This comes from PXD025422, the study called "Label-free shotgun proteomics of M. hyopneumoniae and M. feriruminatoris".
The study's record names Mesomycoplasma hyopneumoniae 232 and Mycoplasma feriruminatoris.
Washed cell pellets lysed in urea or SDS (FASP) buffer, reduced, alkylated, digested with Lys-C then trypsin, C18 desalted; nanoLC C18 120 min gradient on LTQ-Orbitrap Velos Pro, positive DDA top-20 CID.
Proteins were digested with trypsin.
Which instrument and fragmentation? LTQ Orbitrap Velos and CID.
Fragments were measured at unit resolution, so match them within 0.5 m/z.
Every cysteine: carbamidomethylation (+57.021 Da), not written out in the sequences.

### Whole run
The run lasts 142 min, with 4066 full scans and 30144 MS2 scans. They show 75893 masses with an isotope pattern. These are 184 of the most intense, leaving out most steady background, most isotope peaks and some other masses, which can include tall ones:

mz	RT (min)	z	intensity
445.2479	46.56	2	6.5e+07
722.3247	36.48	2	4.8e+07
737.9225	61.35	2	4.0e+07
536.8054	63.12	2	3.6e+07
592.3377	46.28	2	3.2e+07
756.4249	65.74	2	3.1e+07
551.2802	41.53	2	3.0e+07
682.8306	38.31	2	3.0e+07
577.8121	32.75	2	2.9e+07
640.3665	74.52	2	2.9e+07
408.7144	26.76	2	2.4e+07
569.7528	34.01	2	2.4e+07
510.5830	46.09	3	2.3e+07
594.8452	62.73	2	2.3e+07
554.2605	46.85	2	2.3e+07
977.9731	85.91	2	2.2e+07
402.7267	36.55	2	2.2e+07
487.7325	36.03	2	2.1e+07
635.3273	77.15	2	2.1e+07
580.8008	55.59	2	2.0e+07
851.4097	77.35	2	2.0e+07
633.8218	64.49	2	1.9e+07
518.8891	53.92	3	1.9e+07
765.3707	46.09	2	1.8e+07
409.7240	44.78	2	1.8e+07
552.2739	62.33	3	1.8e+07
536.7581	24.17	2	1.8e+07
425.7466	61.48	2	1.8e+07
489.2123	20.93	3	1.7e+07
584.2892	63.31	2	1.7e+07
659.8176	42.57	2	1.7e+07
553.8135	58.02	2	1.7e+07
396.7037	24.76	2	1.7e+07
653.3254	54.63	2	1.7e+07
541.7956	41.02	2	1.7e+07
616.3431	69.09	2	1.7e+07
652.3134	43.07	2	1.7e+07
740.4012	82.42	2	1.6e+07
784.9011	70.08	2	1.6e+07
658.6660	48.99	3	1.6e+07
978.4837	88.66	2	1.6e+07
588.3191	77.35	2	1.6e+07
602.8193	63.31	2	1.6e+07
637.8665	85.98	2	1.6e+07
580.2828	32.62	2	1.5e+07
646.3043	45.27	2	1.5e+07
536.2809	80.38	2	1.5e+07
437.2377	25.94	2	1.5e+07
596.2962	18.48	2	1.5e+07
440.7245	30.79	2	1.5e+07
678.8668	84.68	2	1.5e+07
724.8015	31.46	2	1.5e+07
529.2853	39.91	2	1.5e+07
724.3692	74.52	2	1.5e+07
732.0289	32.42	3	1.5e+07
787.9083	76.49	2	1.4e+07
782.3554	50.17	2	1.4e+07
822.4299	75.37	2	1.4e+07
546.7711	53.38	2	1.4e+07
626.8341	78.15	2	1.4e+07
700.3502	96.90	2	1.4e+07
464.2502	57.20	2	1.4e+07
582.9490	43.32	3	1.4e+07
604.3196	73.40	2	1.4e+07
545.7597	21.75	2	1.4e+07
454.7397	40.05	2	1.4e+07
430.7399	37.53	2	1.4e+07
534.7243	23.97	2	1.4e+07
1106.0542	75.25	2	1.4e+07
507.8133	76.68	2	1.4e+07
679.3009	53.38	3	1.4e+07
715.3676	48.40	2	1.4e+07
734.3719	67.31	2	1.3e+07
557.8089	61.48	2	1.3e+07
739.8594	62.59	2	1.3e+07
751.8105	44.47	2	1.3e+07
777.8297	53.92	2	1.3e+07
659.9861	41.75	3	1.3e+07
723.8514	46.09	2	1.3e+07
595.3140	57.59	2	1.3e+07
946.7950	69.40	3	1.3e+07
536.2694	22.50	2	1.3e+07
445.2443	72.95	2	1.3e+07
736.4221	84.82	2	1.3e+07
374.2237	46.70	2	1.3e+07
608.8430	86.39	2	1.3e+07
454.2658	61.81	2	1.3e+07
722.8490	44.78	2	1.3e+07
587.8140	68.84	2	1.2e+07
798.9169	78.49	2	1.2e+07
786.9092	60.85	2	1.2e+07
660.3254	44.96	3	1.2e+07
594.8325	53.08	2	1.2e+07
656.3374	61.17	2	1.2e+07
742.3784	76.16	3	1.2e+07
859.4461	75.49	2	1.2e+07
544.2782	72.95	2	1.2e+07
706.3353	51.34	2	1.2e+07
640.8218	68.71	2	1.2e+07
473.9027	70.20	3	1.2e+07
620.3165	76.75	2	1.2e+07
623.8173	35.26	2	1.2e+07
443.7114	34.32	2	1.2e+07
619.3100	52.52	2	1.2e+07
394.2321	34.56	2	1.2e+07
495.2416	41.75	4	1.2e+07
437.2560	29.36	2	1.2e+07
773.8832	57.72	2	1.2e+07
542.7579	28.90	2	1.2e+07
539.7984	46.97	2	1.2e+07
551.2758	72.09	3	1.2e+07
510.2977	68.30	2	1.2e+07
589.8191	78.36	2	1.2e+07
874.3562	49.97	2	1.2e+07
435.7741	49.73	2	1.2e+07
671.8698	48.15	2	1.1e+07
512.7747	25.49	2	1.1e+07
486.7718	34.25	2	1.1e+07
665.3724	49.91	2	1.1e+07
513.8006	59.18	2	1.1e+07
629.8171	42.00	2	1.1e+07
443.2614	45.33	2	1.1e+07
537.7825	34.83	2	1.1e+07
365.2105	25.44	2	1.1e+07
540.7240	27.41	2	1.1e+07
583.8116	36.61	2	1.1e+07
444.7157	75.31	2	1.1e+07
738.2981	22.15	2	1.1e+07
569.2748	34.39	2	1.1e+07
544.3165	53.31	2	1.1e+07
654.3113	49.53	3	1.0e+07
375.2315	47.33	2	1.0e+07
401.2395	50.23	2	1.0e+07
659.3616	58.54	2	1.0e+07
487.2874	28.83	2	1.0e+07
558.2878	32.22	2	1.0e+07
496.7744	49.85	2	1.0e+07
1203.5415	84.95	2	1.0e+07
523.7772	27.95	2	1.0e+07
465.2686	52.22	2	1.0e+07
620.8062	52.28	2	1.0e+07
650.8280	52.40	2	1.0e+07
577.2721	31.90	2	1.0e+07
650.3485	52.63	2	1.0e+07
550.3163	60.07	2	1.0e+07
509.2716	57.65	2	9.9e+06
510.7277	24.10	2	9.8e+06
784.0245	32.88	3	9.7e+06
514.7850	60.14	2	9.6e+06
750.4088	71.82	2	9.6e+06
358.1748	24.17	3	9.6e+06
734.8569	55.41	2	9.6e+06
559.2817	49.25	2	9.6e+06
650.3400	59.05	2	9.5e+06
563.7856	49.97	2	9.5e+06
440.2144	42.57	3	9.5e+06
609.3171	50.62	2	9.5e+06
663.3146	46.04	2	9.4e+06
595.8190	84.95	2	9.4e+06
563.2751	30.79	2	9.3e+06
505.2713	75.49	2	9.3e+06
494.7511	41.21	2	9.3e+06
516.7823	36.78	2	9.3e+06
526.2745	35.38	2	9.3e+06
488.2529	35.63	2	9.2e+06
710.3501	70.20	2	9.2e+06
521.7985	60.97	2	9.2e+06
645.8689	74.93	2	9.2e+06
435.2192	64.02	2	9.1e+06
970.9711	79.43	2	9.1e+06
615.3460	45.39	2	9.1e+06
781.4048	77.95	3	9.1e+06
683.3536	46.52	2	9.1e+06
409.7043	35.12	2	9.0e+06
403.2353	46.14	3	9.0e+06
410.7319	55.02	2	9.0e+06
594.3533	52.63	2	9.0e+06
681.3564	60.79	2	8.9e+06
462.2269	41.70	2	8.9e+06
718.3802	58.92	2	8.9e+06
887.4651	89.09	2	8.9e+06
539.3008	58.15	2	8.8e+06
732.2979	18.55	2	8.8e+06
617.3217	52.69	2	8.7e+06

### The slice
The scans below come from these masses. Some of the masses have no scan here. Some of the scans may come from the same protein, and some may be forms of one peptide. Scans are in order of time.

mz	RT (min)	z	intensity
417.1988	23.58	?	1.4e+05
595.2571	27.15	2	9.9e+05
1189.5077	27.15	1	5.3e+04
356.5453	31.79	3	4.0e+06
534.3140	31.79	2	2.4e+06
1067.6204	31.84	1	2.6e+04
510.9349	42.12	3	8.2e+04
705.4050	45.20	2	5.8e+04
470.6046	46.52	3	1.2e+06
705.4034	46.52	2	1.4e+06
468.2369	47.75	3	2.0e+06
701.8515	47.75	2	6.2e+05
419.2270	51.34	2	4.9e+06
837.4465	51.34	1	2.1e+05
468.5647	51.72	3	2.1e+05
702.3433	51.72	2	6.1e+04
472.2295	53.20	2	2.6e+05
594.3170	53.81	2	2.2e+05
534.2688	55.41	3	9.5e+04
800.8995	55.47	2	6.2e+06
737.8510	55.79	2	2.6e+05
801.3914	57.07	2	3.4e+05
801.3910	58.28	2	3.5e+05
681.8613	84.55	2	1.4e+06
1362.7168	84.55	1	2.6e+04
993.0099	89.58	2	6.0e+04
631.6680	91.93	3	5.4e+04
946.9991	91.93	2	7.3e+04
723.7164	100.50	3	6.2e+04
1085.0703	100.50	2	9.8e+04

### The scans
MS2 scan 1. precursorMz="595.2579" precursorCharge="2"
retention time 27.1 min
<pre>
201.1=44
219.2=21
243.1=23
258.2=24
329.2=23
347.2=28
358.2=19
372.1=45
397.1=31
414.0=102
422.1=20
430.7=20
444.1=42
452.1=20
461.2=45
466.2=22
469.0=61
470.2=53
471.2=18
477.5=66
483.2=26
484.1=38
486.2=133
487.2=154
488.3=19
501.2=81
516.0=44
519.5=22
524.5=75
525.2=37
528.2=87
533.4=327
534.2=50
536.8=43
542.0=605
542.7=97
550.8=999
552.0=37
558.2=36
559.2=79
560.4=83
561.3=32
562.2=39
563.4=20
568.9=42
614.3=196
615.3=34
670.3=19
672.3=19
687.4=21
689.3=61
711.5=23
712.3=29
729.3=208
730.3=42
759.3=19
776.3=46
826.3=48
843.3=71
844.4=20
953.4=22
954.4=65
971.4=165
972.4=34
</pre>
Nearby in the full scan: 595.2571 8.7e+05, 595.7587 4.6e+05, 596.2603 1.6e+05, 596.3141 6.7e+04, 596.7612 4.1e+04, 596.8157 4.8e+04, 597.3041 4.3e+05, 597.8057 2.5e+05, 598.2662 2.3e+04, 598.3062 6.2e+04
Candidates:
1. QGNNSLDNQEA: very strong
Fragment assignments:
201.1: y2-H2O
219.2: y2
329.2: y3-H2O
347.2: y3
397.1: b4-NH3
414.0: b4
444.1: y4-NH3
461.2: y4
483.2: b5-H2O
484.1: b5-NH3
501.2: b5
558.2: y5-H2O
559.2: y5-NH3
614.3: b6
615.3: b6 isotope
689.3: y6
712.3: b7-NH3
729.3: b7
730.3: b7 isotope
759.3: y7-NH3
776.3: y7
826.3: b8-NH3
843.3: b8
844.4: b8 isotope
953.4: b9-H2O
954.4: b9-NH3
971.4: b9
972.4: b9 isotope

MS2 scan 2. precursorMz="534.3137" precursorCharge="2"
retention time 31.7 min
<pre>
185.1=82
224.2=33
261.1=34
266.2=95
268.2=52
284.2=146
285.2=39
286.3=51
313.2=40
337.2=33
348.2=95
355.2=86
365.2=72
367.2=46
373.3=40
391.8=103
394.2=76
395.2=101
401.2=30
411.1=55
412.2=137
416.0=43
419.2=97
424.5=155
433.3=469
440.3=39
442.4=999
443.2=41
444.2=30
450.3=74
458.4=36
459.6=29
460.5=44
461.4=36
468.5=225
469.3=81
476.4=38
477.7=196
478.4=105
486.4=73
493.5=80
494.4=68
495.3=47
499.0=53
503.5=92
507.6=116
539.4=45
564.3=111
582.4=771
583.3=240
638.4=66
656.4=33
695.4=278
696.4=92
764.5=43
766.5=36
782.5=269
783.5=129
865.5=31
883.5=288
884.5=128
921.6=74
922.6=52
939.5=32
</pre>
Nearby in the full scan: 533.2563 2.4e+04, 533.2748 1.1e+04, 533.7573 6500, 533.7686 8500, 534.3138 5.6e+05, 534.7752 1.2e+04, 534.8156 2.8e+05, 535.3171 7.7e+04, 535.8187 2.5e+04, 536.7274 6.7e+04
Candidates:
1. LATSLAVQHK: very strong
Fragment assignments:
185.1: b2
266.2: y2-H2O
268.2: b3-H2O
284.2: y2
286.3: b3
348.2: y6++
355.2: b4-H2O
373.3: b4
391.8: y7++
394.2: y3-H2O
395.2: y3-NH3
412.2: y3
433.3: y8-H2O++
442.4: y8++
477.7: y9++
486.4: b5
564.3: y5-H2O
582.4: y5
583.3: y5 isotope
638.4: b7-H2O
656.4: b7
695.4: y6
696.4: y6 isotope
764.5: y7-H2O
766.5: b8-H2O
782.5: y7
783.5: y7 isotope
865.5: y8-H2O
883.5: y8
884.5: y8 isotope
921.6: b9
922.6: b9 isotope

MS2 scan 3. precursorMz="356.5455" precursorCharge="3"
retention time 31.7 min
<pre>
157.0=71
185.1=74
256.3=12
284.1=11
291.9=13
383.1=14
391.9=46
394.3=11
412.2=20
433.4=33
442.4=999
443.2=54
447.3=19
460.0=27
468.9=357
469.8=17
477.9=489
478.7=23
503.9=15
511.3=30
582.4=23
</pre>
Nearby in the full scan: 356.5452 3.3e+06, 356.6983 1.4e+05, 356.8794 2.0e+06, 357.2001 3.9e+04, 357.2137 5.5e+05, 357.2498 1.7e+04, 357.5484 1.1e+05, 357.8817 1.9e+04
The same neutral mass as scan 2, at another charge and at about the same time. Recurring here: that scan's b2, y3, y5, y7++, y8++ and y9++.
Candidates:
1. LATSLAVQHK: very strong
Fragment assignments:
157.0: a2
185.1: b2
391.9: y7++
412.2: y3
433.4: y8-H2O++
442.4: y8++
468.9: y9-H2O++
477.9: y9++
511.3: y4
582.4: y5

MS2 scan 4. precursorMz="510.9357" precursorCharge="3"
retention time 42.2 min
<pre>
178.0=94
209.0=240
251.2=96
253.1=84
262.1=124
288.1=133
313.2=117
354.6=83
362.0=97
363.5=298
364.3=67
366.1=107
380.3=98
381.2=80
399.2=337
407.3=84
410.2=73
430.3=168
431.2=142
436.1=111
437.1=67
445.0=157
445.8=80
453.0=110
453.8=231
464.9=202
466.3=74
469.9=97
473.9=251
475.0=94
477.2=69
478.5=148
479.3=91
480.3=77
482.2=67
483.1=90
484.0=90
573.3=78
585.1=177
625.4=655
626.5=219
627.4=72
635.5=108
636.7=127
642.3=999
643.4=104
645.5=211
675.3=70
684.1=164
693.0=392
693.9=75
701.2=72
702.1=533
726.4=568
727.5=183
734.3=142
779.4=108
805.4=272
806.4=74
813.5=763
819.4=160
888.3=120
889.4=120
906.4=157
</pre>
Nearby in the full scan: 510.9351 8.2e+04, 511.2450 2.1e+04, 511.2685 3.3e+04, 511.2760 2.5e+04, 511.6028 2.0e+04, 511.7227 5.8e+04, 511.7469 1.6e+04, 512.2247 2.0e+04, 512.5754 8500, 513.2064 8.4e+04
Candidates:
1. KLNNDGYTLIHDK: very strong
Fragment assignments:
262.1: y2
354.6: y6-H2O++ or y9+++
399.2: y3
453.8: b8++
473.9: y8++
625.4: y5
626.5: y5 isotope
635.5: b11++
642.3: b6
643.4: b6 isotope
645.5: y11++
693.0: b12++
702.1: y12++
726.4: y6
727.5: y6 isotope
805.4: b7
806.4: b7 isotope
906.4: b8

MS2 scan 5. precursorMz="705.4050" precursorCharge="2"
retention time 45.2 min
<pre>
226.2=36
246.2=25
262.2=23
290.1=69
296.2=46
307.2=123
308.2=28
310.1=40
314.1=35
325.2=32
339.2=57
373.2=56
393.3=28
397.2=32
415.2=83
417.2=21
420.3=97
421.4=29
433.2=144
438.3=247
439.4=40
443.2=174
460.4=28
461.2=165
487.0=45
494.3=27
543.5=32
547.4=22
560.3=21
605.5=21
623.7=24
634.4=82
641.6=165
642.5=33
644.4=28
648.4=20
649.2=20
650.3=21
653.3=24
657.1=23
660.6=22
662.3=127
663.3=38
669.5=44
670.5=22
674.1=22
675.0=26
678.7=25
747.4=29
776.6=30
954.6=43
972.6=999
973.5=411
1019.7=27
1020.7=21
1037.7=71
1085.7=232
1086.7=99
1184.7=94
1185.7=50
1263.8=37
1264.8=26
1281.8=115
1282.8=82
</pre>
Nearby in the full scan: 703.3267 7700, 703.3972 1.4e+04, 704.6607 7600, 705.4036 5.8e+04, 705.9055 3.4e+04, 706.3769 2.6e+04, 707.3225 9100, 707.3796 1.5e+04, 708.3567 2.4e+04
Candidates:
1. KPVIPQISSSPEK: very strong
Fragment assignments:
226.2: b2
307.2: b3-H2O
325.2: b3
373.2: y3
420.3: b4-H2O
438.3: b4
439.4: b4 isotope
460.4: y4
487.0: y9++
543.5: y10++
547.4: y5
634.4: y6
641.6: y12++
747.4: y7
776.6: b7
954.6: y9-H2O
972.6: y9
973.5: y9 isotope
1019.7: b10-H2O
1037.7: b10
1085.7: y10
1086.7: y10 isotope
1184.7: y11
1185.7: y11 isotope
1281.8: y12
1282.8: y12 isotope

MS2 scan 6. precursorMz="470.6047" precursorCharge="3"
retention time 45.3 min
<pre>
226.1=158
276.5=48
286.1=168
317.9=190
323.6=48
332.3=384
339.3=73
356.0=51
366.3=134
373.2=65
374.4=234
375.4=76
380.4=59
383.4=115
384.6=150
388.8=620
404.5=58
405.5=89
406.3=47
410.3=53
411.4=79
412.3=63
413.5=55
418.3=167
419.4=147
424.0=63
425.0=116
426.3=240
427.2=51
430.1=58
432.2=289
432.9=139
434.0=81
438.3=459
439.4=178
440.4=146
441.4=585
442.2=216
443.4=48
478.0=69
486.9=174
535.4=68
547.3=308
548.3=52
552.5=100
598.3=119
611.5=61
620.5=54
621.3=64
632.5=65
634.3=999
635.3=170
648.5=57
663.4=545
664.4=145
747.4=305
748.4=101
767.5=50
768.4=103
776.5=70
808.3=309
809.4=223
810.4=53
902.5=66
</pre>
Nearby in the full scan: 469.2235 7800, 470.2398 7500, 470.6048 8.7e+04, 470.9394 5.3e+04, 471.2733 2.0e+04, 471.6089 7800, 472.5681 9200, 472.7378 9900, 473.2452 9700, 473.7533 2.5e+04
The same neutral mass as scan 5, at another charge and at about the same time. Recurring here: scan 5's b2, b7, y3, y5, y6, y7 and y9++.
Candidates:
1. KPVIPQISSSPEK: very strong
Fragment assignments:
226.1: b2
317.9: y6++
332.3: b6++
373.2: y3
374.4: y7++
388.8: b7++
410.3: a4
432.2: b8++
438.3: b4 or y8++
486.9: y9++
535.4: b5
547.3: y5
548.3: y5 isotope
634.3: y6
635.3: y6 isotope
663.4: b6
664.4: b6 isotope
747.4: y7
748.4: y7 isotope
776.5: b7

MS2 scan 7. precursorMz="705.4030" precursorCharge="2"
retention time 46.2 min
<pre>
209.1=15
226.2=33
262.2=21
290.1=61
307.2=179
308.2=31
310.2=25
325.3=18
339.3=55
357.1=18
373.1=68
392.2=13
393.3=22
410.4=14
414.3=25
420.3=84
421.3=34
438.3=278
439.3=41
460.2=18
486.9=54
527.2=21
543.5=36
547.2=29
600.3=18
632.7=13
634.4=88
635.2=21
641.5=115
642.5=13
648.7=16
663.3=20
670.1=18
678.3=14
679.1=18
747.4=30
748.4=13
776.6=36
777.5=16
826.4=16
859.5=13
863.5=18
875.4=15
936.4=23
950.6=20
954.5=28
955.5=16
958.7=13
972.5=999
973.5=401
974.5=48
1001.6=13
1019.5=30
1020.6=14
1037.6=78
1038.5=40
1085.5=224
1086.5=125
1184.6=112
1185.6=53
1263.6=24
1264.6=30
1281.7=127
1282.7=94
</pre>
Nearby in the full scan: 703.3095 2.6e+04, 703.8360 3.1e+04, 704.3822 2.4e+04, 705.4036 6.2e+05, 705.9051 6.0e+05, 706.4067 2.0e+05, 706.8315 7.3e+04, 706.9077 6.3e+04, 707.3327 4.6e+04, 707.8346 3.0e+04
Same neutral mass as scan 6, in a different charge state. Recurring here: that scan's b2, b6, b7, y3, y5, y6, y7 and y9++.
Candidates:
1. KPVIPQISSSPEK: very strong
Fragment assignments:
209.1: b2-NH3
226.2: b2
307.2: b3-H2O
373.1: y3
420.3: b4-H2O
438.3: b4
439.3: b4 isotope
460.2: y4
486.9: y9++
543.5: y10++
547.2: y5
634.4: y6
635.2: y6 isotope
641.5: y12++
663.3: b6
747.4: y7
776.6: b7
777.5: b7 isotope
863.5: b8
950.6: b9
954.5: y9-H2O
972.5: y9
973.5: y9 isotope
1019.5: b10-H2O
1037.6: b10
1038.5: b10 isotope
1085.5: y10
1086.5: y10 isotope
1184.6: y11
1185.6: y11 isotope
1264.6: y12-NH3
1281.7: y12
1282.7: y12 isotope

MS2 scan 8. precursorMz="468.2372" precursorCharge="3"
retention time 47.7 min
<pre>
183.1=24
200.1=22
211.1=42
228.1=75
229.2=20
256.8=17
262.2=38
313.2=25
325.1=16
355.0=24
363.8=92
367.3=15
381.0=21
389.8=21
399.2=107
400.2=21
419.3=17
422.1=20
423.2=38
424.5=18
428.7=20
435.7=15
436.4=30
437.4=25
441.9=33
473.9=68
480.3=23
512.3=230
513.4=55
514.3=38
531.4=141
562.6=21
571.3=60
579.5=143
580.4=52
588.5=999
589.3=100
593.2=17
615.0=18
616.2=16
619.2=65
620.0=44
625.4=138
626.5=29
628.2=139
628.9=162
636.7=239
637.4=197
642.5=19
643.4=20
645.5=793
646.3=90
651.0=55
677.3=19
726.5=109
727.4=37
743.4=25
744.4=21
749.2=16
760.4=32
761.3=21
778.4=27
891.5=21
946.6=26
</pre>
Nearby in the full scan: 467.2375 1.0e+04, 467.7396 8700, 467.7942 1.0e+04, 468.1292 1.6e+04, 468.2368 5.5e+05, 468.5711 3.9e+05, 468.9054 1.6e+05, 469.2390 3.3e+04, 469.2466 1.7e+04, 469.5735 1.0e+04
Compared with scan 4, this peptide measures about 128.10 Da lighter. The peaks in common include that scan's y2, y3, y5, y6, y8++ and y11++. Shifted by that mass, divided by the ion's charge: that scan's b7 to 677.3 (b6 here), b8 to 778.4 (b7 here), b8++ to 389.8 (b7++ here), b11++ to 571.3 (b10++ here), b12++ to 628.9 (b11++ here).
Candidates:
1. LNNDGYTLIHDK: very strong
Fragment assignments:
228.1: b2
262.2: y2
313.2: y5++
363.8: y6++
389.8: b7++
399.2: y3
400.2: y3 isotope
473.9: y8++
512.3: y4
513.4: y4 isotope
531.4: y9++
571.3: b10++
579.5: y10-H2O++
588.5: y10++
625.4: y5
626.5: y5 isotope
628.9: b11++
645.5: y11++
677.3: b6
726.5: y6
727.4: y6 isotope
778.4: b7
891.5: b8
946.6: y8

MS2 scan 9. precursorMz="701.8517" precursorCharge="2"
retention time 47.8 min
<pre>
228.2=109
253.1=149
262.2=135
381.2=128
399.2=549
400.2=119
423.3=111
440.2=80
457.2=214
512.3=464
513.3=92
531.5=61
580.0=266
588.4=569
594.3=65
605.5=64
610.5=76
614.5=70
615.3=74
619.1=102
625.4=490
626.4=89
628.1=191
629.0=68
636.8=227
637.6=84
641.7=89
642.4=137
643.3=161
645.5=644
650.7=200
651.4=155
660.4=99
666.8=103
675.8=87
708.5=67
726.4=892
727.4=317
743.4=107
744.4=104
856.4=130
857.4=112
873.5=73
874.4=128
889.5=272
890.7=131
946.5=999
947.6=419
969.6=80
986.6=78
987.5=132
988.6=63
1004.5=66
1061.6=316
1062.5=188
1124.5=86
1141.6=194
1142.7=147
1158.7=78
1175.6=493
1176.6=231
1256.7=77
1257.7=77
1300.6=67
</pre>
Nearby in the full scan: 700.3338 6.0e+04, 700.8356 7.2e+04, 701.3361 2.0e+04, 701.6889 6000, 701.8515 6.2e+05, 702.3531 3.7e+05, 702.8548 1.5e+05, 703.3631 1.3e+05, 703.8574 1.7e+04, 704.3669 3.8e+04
Same neutral mass as scan 8, in a different charge state and at about the same time. Recurring here: scan 8's y3, y4, y5, y6, y8, y9++, y10++ and y11++.
Candidates:
1. LNNDGYTLIHDK: very strong
Fragment assignments:
228.2: b2
262.2: y2
381.2: y3-H2O
399.2: y3
400.2: y3 isotope
440.2: b4-NH3
457.2: b4
512.3: y4
513.3: y4 isotope
531.5: y9++
588.4: y10++
625.4: y5
626.4: y5 isotope
645.5: y11++
708.5: y6-H2O
726.4: y6
727.4: y6 isotope
873.5: b8-H2O
874.4: b8-NH3
889.5: y7
890.7: y7 isotope
946.5: y8
947.6: y8 isotope
986.6: b9-H2O
987.5: b9-NH3
988.6: b9-NH3 isotope
1004.5: b9
1061.6: y9
1062.5: y9 isotope
1124.5: b10-NH3
1141.6: b10
1142.7: b10 isotope
1158.7: y10-NH3
1175.6: y10
1176.6: y10 isotope
1256.7: b11
1257.7: b11 isotope

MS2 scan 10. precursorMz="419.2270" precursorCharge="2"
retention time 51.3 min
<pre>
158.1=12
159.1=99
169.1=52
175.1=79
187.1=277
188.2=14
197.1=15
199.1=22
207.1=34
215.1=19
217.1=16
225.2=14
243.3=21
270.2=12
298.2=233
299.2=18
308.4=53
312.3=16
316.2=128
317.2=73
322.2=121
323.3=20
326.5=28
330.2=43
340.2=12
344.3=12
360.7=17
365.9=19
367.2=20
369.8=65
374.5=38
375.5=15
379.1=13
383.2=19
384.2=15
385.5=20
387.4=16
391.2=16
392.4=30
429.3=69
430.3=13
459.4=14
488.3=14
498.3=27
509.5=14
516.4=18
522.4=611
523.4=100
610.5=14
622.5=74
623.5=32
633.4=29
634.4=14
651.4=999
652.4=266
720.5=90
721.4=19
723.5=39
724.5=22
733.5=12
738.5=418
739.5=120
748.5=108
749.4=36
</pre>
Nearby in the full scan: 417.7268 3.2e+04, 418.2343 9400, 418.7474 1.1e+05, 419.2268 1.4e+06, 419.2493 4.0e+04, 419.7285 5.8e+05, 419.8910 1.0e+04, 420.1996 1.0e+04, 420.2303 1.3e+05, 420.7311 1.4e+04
Candidates:
1. VSELSFR: very strong
Fragment assignments:
159.1: a2
169.1: b2-H2O
175.1: y1
187.1: b2
298.2: b3-H2O
316.2: b3
322.2: y2
369.8: y6++
429.3: b4
430.3: b4 isotope
498.3: b5-H2O
522.4: y4
523.4: y4 isotope
633.4: y5-H2O
651.4: y5
652.4: y5 isotope
720.5: y6-H2O
738.5: y6
739.5: y6 isotope

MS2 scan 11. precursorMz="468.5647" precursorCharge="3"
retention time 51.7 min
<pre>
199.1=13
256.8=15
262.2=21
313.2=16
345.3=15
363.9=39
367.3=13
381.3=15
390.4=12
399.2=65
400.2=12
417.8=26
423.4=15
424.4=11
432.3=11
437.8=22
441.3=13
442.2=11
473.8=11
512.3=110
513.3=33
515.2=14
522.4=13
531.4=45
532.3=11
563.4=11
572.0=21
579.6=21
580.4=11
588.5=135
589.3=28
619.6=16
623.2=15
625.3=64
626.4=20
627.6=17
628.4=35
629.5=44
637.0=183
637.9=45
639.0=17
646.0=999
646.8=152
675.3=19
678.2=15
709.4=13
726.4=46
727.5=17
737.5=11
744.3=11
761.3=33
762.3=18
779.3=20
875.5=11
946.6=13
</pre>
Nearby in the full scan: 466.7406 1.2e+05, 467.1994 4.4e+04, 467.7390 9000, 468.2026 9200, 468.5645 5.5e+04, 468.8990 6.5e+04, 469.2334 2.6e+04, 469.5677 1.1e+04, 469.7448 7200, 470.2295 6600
Against scan 8, this peptide measures about 0.98 Da heavier. Recurring here: scan 8's y3, y4, y5, y6, y6++, y9++, y10++ and y11++.
Candidates:
1. LN(deam)NDGYTLIHDK: moderate
2. LNN(deam)DGYTLIHDK: very weak
The fragments leave the site open.
Fragment assignments (best match):
262.2: y2
363.9: y6++
399.2: y3
400.2: y3 isotope
437.8: b8-H2O++
512.3: y4
513.3: y4 isotope
531.4: y9++
572.0: b10++
588.5: y10++
625.3: y5
626.4: y5 isotope
629.5: b11++
637.0: y11-H2O++
646.0: y11++
726.4: y6
727.5: y6 isotope
761.3: b7-H2O
762.3: b7-H2O isotope
779.3: b7

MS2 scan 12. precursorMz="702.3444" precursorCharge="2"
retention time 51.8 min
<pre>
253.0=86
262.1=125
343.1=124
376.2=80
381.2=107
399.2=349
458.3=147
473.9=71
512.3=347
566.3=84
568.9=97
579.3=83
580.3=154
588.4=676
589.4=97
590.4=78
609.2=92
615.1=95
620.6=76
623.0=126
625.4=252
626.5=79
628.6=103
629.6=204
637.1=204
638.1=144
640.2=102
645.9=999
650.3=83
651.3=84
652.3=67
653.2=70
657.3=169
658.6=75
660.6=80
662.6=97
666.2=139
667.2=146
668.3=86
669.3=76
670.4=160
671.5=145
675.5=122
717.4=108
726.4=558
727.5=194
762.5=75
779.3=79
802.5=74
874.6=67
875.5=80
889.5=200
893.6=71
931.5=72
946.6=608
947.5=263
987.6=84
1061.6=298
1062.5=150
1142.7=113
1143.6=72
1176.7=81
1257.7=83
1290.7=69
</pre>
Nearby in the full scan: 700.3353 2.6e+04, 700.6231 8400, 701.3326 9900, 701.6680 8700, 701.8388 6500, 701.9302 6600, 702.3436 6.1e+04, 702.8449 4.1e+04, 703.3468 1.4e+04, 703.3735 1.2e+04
Against scan 8, this peptide measures about 0.98 Da heavier. The peaks in common include scan 8's y2, y3, y4, y5, y6, y8, y8++ and y11++.
Candidates:
1. LNN(deam)DGYTLIHDK: weak
2. LN(deam)NDGYTLIHDK: weak
The fragments leave the site open.
Fragment assignments (best match):
262.1: y2
343.1: b3
381.2: y3-H2O
399.2: y3
458.3: b4
473.9: y8++
512.3: y4
625.4: y5
626.5: y5 isotope
645.9: y11++
650.3: a6
726.4: y6
727.5: y6 isotope
779.3: b7
875.5: b8-NH3
889.5: y7
946.6: y8
947.5: y8 isotope
1061.6: y9
1062.5: y9 isotope
1142.7: b10
1143.6: b10 isotope
1257.7: b11
1290.7: y11

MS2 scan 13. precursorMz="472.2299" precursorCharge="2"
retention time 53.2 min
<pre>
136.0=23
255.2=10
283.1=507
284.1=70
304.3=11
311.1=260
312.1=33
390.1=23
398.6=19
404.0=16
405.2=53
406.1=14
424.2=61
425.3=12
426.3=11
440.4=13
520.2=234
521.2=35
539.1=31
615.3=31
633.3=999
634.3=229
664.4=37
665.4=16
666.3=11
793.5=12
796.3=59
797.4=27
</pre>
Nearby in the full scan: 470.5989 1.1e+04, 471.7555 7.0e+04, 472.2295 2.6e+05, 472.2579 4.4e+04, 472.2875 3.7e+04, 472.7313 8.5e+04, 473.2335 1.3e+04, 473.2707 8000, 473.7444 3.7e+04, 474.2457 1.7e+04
Candidates:
1. FYLDTER: very strong
Fragment assignments:
136.0: imm(Y)
283.1: a2
311.1: b2
405.2: y3
424.2: b3
425.3: b3 isotope
520.2: y4
539.1: b4
615.3: y5-H2O
633.3: y5
634.3: y5 isotope
796.3: y6
797.4: y6 isotope

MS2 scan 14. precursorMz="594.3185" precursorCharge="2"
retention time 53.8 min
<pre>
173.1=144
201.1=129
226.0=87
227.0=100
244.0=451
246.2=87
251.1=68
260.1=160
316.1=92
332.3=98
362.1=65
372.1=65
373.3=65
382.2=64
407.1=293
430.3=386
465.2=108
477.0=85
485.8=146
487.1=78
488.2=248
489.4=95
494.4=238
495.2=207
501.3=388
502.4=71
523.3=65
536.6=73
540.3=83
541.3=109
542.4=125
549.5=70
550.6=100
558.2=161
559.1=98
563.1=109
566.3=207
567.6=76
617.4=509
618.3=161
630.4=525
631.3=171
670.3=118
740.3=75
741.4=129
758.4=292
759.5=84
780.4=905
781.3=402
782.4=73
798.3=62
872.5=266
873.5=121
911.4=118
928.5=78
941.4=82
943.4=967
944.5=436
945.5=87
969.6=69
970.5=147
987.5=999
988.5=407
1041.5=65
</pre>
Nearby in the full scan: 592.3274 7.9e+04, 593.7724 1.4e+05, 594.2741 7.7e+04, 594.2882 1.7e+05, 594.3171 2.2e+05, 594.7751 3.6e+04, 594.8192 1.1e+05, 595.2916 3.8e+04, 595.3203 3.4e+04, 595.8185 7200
Candidates:
1. SLDNQEAGLLK: very strong
Fragment assignments:
173.1: a2
201.1: b2
251.1: y5++
260.1: y2
316.1: b3
373.3: y3
430.3: y4
494.4: y9++
501.3: y5
502.4: y5 isotope
540.3: b5-H2O
541.3: b5-NH3
558.2: b5
630.4: y6
631.3: y6 isotope
670.3: b6-NH3
741.4: y7-NH3
758.4: y7
759.5: y7 isotope
798.3: b8-NH3
872.5: y8
873.5: y8 isotope
911.4: b9-NH3
928.5: b9
969.6: y9-H2O
987.5: y9
988.5: y9 isotope
1041.5: b10

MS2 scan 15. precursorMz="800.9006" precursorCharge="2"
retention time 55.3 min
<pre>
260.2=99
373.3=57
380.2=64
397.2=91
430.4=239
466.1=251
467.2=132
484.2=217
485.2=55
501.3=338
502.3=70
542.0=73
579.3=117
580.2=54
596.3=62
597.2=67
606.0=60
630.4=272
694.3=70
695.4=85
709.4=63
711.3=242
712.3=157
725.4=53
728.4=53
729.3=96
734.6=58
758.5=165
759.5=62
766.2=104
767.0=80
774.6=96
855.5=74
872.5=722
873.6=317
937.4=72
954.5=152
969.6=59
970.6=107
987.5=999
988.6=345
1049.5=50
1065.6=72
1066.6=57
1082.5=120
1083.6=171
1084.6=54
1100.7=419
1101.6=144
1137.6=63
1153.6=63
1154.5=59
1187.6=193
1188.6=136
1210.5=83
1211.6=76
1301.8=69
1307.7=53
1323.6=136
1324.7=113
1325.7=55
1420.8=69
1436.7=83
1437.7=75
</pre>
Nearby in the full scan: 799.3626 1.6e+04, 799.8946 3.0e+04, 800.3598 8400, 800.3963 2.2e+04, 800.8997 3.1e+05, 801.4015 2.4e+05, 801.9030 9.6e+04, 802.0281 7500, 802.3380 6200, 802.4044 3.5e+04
Compared with scan 1, this peptide measures about 411.29 Da heavier. Recurring here: that scan's b7. Moved by the same mass: that scan's y2 to 630.4 (y6 here), y3 to 758.5 (y7 here), y4 to 872.5 (y8 here), y6 to 1100.7 (y10 here), y7 to 1187.6 (y11 here).
Candidates:
1. QGNNSLDNQEAGLLK: very strong
Fragment assignments:
260.2: y2
373.3: y3
397.2: b4-NH3
430.4: y4
484.2: b5-NH3
485.2: b5-NH3 isotope
501.3: y5
502.3: y5 isotope
596.3: b6-H2O
597.2: b6-NH3
630.4: y6
711.3: b7-H2O
729.3: b7
758.5: y7
759.5: y7 isotope
855.5: y8-NH3
872.5: y8
873.6: y8 isotope
969.6: y9-H2O
970.6: y9-NH3
987.5: y9
988.6: y9 isotope
1082.5: b10-H2O
1083.6: y10-NH3
1084.6: y10-NH3 isotope
1100.7: y10
1101.6: y10 isotope
1153.6: b11-H2O
1187.6: y11
1188.6: y11 isotope
1210.5: b12-H2O
1301.8: y12
1323.6: b13-H2O
1324.7: b13-H2O isotope
1436.7: b14-H2O

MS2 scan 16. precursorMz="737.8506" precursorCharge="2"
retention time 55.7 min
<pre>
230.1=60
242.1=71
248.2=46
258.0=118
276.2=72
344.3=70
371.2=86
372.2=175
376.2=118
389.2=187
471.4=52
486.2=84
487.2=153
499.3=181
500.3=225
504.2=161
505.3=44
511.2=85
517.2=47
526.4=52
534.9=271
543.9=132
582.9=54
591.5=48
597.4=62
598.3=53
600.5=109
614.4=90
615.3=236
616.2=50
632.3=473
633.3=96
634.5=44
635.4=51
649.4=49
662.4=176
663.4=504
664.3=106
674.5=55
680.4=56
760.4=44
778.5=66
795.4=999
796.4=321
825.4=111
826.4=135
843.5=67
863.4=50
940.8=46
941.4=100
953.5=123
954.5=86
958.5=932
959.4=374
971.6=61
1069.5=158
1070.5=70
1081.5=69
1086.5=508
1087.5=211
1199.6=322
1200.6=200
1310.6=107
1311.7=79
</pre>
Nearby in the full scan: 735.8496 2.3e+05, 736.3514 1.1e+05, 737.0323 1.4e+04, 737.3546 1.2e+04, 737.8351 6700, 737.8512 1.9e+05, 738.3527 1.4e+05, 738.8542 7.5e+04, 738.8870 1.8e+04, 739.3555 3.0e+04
Candidates:
1. QFIQYYQQNDK: very strong
Fragment assignments:
248.2: a2
258.0: b2-H2O
276.2: b2
371.2: b3-H2O
372.2: b3-NH3
376.2: y3
389.2: b3
486.2: y4-H2O
487.2: y4-NH3
499.3: b4-H2O
500.3: b4-NH3
504.2: y4
505.3: y4 isotope
517.2: b4
534.9: y8-H2O++
543.9: y8++
600.5: y9++
614.4: y5-H2O
615.3: y5-NH3
616.2: y5-NH3 isotope
632.3: y5
633.3: y5 isotope
662.4: b5-H2O
663.4: b5-NH3
664.3: b5-NH3 isotope
680.4: b5
778.5: y6-NH3
795.4: y6
796.4: y6 isotope
825.4: b6-H2O
826.4: b6-NH3
843.5: b6
941.4: y7-NH3
953.5: b7-H2O
958.5: y7
959.4: y7 isotope
971.6: b7
1069.5: y8-NH3
1070.5: y8-NH3 isotope
1081.5: b8-H2O
1086.5: y8
1087.5: y8 isotope
1199.6: y9
1200.6: y9 isotope
1310.6: b10-H2O

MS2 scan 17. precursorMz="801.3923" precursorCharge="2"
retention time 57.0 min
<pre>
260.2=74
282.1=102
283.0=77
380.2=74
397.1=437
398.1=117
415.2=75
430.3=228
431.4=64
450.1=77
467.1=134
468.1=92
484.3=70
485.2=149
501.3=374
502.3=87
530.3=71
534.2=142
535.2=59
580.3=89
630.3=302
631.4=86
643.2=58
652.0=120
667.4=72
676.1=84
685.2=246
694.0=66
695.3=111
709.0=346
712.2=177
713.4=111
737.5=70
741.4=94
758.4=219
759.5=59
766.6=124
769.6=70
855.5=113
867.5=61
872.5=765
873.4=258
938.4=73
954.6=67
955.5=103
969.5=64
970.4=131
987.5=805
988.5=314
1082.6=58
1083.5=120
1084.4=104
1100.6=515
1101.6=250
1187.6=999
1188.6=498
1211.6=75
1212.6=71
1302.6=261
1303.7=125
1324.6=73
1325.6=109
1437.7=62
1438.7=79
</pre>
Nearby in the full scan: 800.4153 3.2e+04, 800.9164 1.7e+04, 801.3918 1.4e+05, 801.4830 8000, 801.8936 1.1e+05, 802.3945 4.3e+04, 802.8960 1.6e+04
Compared with scan 15, the neutral mass is about 0.98 Da heavier. Recurring here: that scan's y4, y5, y6, y7, y8, y9, y10 and y11.
Candidates:
1. QGNN(deam)SLDNQEAGLLK: strong
Fragment assignments:
260.2: y2
282.1: b3-H2O
380.2: y7++
397.1: b4-H2O
415.2: b4
430.3: y4
431.4: y4 isotope
484.3: y5-NH3
485.2: b5-NH3 or y9-H2O++
501.3: y5
630.3: y6
631.4: y6 isotope
652.0: y12++
709.0: y13++
712.2: b7-H2O
737.5: y14++
741.4: y7-NH3
758.4: y7
759.5: y7 isotope
855.5: y8-NH3
872.5: y8
873.4: y8 isotope
969.5: y9-H2O
970.4: y9-NH3
987.5: y9
988.5: y9 isotope
1082.6: y10-H2O
1083.5: y10-NH3 or b10-H2O
1100.6: y10
1101.6: y10 isotope
1187.6: y11
1188.6: y11 isotope
1211.6: b12-H2O
1212.6: b12-H2O isotope
1302.6: y12
1303.7: y12 isotope
1324.6: b13-H2O
1325.6: b13-NH3
1437.7: b14-H2O
1438.7: b14-NH3

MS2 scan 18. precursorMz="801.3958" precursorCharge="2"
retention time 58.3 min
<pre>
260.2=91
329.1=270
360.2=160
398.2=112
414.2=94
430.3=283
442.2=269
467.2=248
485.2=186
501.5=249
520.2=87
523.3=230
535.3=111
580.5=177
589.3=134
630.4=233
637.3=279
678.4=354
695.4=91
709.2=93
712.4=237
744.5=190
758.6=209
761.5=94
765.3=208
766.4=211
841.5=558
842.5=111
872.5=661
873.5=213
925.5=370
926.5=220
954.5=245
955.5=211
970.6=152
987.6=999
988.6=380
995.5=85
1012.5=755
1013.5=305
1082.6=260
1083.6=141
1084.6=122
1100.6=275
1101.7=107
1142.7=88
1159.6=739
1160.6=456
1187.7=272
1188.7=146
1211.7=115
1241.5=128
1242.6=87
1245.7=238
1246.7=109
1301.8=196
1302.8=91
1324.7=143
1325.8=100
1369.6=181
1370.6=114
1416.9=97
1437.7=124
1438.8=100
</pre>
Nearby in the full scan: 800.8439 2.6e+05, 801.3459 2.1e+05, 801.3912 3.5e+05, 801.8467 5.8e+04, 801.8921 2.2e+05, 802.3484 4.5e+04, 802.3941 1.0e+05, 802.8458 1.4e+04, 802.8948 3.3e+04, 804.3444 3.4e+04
The same precursor as scan 17. Recurring here: scan 17's y5, y6, y7, y8, y9, y10, y11 and y13++.
Candidates:
1. QGNN(deam)SLDNQEAGLLK: weak
2. QGN(deam)NSLDNQEAGLLK: weak
The fragments leave the site open.
Fragment assignments (best match):
260.2: y2
398.2: b4-NH3
430.3: y4
485.2: b5-NH3
501.5: y5
630.4: y6
709.2: y13++
712.4: b7-H2O
758.6: y7
872.5: y8
873.5: y8 isotope
954.5: b9-H2O
970.6: y9-NH3
987.6: y9
988.6: y9 isotope
1082.6: y10-H2O
1100.6: y10
1101.7: y10 isotope
1187.7: y11
1188.7: y11 isotope
1324.7: b13-H2O
1325.8: b13-H2O isotope
1416.9: y13
1437.7: b14-H2O
1438.8: b14-H2O isotope

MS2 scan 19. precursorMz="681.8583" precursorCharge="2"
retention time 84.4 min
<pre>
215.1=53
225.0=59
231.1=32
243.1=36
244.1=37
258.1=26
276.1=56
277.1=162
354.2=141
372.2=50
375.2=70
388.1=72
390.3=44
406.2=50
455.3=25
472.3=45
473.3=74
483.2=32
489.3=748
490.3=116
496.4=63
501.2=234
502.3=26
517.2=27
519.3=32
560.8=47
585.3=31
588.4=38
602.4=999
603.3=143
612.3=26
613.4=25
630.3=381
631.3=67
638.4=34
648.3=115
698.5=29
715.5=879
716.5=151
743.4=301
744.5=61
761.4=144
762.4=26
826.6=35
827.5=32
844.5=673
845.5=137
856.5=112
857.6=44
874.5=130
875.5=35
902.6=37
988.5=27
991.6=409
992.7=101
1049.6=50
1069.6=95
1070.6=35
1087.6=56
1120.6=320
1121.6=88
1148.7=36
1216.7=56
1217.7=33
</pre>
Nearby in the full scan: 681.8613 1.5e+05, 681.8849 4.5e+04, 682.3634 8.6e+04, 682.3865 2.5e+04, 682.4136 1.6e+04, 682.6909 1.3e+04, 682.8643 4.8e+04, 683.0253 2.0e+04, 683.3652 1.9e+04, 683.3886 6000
Candidates:
1. EIEFEIINVEK: very strong
Fragment assignments:
215.1: a2
243.1: b2
276.1: y2
354.2: b3-H2O
372.2: b3
375.2: y3
472.3: y4-NH3
489.3: y4
490.3: y4 isotope
496.4: y8++
501.2: b4-H2O
502.3: b4-H2O isotope
519.3: b4
560.8: y9++
585.3: y5-NH3
602.4: y5
603.3: y5 isotope
630.3: b5-H2O
631.3: b5-H2O isotope
648.3: b5
698.5: y6-NH3
715.5: y6
716.5: y6 isotope
743.4: b6-H2O
744.5: b6-H2O isotope
761.4: b6
762.4: b6 isotope
826.6: y7-H2O
844.5: y7
845.5: y7 isotope
856.5: b7-H2O
857.6: b7-H2O isotope
874.5: b7
875.5: b7 isotope
988.5: b8
991.6: y8
992.7: y8 isotope
1069.6: b9-H2O
1087.6: b9
1120.6: y9
1121.6: y9 isotope

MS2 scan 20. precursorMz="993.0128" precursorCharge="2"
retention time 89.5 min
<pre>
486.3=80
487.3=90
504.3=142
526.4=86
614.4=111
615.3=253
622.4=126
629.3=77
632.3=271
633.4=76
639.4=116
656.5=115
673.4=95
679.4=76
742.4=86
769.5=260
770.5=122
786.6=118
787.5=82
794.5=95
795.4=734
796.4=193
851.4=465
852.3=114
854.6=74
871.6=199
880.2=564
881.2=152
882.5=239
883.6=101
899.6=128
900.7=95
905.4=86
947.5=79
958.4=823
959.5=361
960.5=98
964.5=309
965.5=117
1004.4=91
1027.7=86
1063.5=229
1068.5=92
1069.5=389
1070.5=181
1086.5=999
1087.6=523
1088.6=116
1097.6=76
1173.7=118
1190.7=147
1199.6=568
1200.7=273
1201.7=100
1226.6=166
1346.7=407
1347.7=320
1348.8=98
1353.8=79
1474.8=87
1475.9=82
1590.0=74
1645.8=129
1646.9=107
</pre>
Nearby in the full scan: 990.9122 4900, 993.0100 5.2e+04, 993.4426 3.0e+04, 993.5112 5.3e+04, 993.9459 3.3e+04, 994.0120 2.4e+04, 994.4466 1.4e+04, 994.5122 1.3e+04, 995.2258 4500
Relative to scan 16, this peptide measures about 510.32 Da heavier. The peaks in common include scan 16's y4, y5, y6, y7, y8 and y9. Shifted by that mass: scan 16's b2 to 786.6 (b7 here), b3 to 899.6 (b8 here), b4 to 1027.7 (b9 here), b5 to 1190.7 (b10 here), b6 to 1353.8 (b11 here).
Candidates:
1. ILLGNQFIQYYQQNDK: very strong
Fragment assignments:
486.3: y4-H2O
487.3: y4-NH3
504.3: y4
614.4: y5-H2O
615.3: y5-NH3
622.4: b6-NH3
632.3: y5
633.4: y5 isotope
639.4: b6
769.5: b7-NH3
770.5: b7-NH3 isotope
786.6: b7
795.4: y6
796.4: y6 isotope
880.2: y14++
882.5: b8-NH3
883.6: b8-NH3 isotope
899.6: b8
900.7: b8 isotope
958.4: y7
959.5: y7 isotope
1027.7: b9
1068.5: y8-H2O
1069.5: y8-NH3
1070.5: y8-NH3 isotope
1086.5: y8
1087.6: y8 isotope
1173.7: b10-NH3
1190.7: b10
1199.6: y9
1200.7: y9 isotope
1346.7: y10
1347.7: y10 isotope
1353.8: b11
1474.8: y11
1475.9: y11 isotope
1645.8: y13
1646.9: y13 isotope

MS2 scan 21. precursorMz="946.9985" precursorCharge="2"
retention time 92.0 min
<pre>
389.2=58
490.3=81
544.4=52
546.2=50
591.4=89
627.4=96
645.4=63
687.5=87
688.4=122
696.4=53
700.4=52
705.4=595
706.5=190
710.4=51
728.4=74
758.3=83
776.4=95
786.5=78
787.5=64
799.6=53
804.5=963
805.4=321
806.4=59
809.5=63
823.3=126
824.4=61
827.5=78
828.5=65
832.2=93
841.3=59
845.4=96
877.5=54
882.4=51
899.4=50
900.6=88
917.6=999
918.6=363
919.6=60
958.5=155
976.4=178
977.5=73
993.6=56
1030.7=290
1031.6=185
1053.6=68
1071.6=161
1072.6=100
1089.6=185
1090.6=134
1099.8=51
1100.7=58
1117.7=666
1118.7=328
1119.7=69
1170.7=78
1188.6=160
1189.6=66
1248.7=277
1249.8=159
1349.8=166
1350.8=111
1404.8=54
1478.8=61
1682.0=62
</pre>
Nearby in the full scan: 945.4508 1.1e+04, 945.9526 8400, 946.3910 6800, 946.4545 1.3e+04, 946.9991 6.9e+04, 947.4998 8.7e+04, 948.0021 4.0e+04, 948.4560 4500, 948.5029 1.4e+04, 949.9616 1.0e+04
Candidates:
1. VLSDETMSLIVNTTIEK: very strong
Fragment assignments:
389.2: y3
490.3: y4
544.4: b5
591.4: y5
627.4: b6-H2O
645.4: b6
688.4: y6-NH3
705.4: y6
706.5: y6 isotope
758.3: b7-H2O
776.4: b7
786.5: y7-H2O
804.5: y7
805.4: y7 isotope
845.4: b8-H2O
917.6: y8
918.6: y8 isotope
958.5: b9-H2O
976.4: b9
977.5: b9 isotope
1030.7: y9
1031.6: y9 isotope
1071.6: b10-H2O
1072.6: b10-H2O isotope
1089.6: b10
1090.6: b10 isotope
1099.8: y10-H2O
1100.7: y10-NH3
1117.7: y10
1118.7: y10 isotope
1170.7: b11-H2O
1188.6: b11
1189.6: b11 isotope
1248.7: y11
1249.8: y11 isotope
1349.8: y12
1350.8: y12 isotope
1478.8: y13

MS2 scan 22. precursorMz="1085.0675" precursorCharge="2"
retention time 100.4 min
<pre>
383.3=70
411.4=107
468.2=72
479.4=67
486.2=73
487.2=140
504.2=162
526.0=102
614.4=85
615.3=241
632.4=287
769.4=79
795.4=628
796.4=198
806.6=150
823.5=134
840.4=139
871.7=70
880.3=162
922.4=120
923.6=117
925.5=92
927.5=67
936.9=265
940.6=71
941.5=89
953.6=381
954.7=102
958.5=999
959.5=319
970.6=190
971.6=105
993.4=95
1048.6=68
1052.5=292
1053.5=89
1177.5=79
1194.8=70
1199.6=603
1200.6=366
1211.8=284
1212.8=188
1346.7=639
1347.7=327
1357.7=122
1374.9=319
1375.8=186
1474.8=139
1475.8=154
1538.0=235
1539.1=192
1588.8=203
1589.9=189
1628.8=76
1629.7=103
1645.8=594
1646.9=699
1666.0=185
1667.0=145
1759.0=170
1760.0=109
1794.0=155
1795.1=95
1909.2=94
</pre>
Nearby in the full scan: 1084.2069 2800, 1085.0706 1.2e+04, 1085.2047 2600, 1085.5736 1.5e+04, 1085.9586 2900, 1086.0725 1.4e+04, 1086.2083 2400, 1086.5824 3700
Against scan 20, the neutral mass is about 184.11 Da heavier. The peaks in common include that scan's y5, y6, y7, y9, y10, y11, y13 and y14++. Shifted by that mass: scan 20's b7 to 970.6 (b9 here), b9 to 1211.8 (b11 here), b10 to 1374.9 (b12 here), b11 to 1538.0 (b13 here).
Candidates:
1. LAILLGNQFIQYYQQNDK: very strong
Fragment assignments:
383.3: a4
411.4: b4
486.2: y4-H2O
487.2: y4-NH3
504.2: y4
614.4: y5-H2O
615.3: y5-NH3
632.4: y5
795.4: y6
796.4: y6 isotope
806.6: b8-NH3
823.5: b8 or y13++
880.3: y14++
927.5: y15-H2O++
940.6: y7-H2O
941.5: y7-NH3
953.6: b9-NH3
954.7: b9-NH3 isotope
958.5: y7
959.5: y7 isotope
970.6: b9
971.6: b9 isotope
993.4: y16++
1194.8: b11-NH3
1199.6: y9
1200.6: y9 isotope
1211.8: b11
1212.8: b11 isotope
1346.7: y10
1347.7: y10 isotope
1357.7: b12-NH3
1374.9: b12
1375.8: b12 isotope
1474.8: y11
1475.8: y11 isotope
1538.0: b13
1539.1: b13 isotope
1588.8: y12
1589.9: y12 isotope
1628.8: y13-NH3
1645.8: y13
1646.9: y13 isotope
1666.0: b14
1667.0: b14 isotope
1759.0: y14
1760.0: y14 isotope
1794.0: b15
1795.1: b15 isotope

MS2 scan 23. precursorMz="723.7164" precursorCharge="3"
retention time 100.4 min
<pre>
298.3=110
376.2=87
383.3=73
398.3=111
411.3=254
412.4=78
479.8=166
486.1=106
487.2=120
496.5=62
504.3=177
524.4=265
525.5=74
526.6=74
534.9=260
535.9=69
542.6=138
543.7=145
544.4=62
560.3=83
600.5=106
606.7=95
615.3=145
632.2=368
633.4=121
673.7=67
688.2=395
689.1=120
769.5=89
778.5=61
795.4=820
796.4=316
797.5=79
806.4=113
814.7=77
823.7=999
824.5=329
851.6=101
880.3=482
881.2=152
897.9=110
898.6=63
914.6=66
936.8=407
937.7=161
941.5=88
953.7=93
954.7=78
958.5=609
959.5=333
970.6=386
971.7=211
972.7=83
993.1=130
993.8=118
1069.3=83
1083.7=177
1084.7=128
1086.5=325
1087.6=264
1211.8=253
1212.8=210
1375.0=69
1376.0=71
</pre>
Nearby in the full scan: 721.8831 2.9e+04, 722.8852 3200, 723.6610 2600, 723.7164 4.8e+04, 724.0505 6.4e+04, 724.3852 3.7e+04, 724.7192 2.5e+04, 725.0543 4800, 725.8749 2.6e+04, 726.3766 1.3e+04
Same neutral mass as scan 22, in a different charge state and at about the same time. The peaks in common include scan 22's b11, b12, y4, y5, y6, y7, y14++ and y16++.
Candidates:
1. LAILLGNQFIQYYQQNDK: very strong
Fragment assignments:
298.3: b3
376.2: y3
383.3: a4
398.3: y6++
411.3: b4
412.4: b4 isotope
479.8: y7++
486.1: b9++
487.2: y4-NH3
504.3: y4
524.4: b5
525.5: b5 isotope
542.6: b10++
543.7: y8++
600.5: y9++
606.7: b11++
615.3: y5-NH3
632.2: y5
633.4: y5 isotope
673.7: y10++
688.2: b12++
769.5: b13++
778.5: y6-NH3
795.4: y6
796.4: y6 isotope
806.4: b8-NH3
823.7: y13++
880.3: y14++
897.9: b15++
936.8: y15++
941.5: y7-NH3
958.5: y7
959.5: y7 isotope
970.6: b9
971.7: b9 isotope
993.1: y16++
1083.7: b10
1084.7: b10 isotope
1086.5: y8
1087.6: y8 isotope
1211.8: b11
1212.8: b11 isotope
1375.0: b12
1376.0: b12 isotope

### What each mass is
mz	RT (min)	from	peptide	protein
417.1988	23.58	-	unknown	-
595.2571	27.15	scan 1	QGNNSLDNQEA	mhp493
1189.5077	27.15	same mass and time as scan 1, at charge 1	QGNNSLDNQEA	mhp493
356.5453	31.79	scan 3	LATSLAVQHK	mhp493
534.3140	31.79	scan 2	LATSLAVQHK	mhp493
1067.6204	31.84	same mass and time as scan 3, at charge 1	LATSLAVQHK	mhp493
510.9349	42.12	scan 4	KLNNDGYTLIHDK	mhp493
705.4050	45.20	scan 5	KPVIPQISSSPEK	mhp493
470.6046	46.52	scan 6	KPVIPQISSSPEK	mhp493
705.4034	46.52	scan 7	KPVIPQISSSPEK	mhp493
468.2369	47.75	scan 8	LNNDGYTLIHDK	mhp493
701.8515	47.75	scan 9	LNNDGYTLIHDK	mhp493
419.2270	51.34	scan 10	VSELSFR	mhp493
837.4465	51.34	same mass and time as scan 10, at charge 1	VSELSFR	mhp493
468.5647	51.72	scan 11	LN(deam)NDGYTLIHDK (site uncertain)	mhp493
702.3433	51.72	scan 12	LNN(deam)DGYTLIHDK (site uncertain)	mhp493
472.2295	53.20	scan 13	FYLDTER	mhp493
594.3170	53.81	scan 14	SLDNQEAGLLK	mhp493
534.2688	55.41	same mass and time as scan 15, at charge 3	QGNNSLDNQEAGLLK	mhp493
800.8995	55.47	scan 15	QGNNSLDNQEAGLLK	mhp493
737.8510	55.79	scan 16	QFIQYYQQNDK	mhp493
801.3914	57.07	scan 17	QGNN(deam)SLDNQEAGLLK	mhp493
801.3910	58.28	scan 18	QGNN(deam)SLDNQEAGLLK (site uncertain)	mhp493
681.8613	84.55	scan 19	EIEFEIINVEK	mhp493
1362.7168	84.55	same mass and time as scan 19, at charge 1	EIEFEIINVEK	mhp493
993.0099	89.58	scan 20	ILLGNQFIQYYQQNDK	mhp493
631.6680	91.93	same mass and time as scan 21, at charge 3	VLSDETMSLIVNTTIEK	mhp493
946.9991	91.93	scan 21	VLSDETMSLIVNTTIEK	mhp493
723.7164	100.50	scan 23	LAILLGNQFIQYYQQNDK	mhp493
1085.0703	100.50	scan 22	LAILLGNQFIQYYQQNDK	mhp493

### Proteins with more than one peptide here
- Scans 1, 2, 3, 4, 5, 6, 7, 8, 9, 10, 11, 12, 13, 14, 15, 16, 17, 18, 19, 20, 21, 22 and 23: 14 peptides of Uncharacterized protein (mhp493, Q600G2, Mesomycoplasma hyopneumoniae). These scans cover residues 982-988, 995-1004, 1013-1025, 1028-1040, 1090-1104, 1107-1142 and 1160-1176 of its 1879 residues.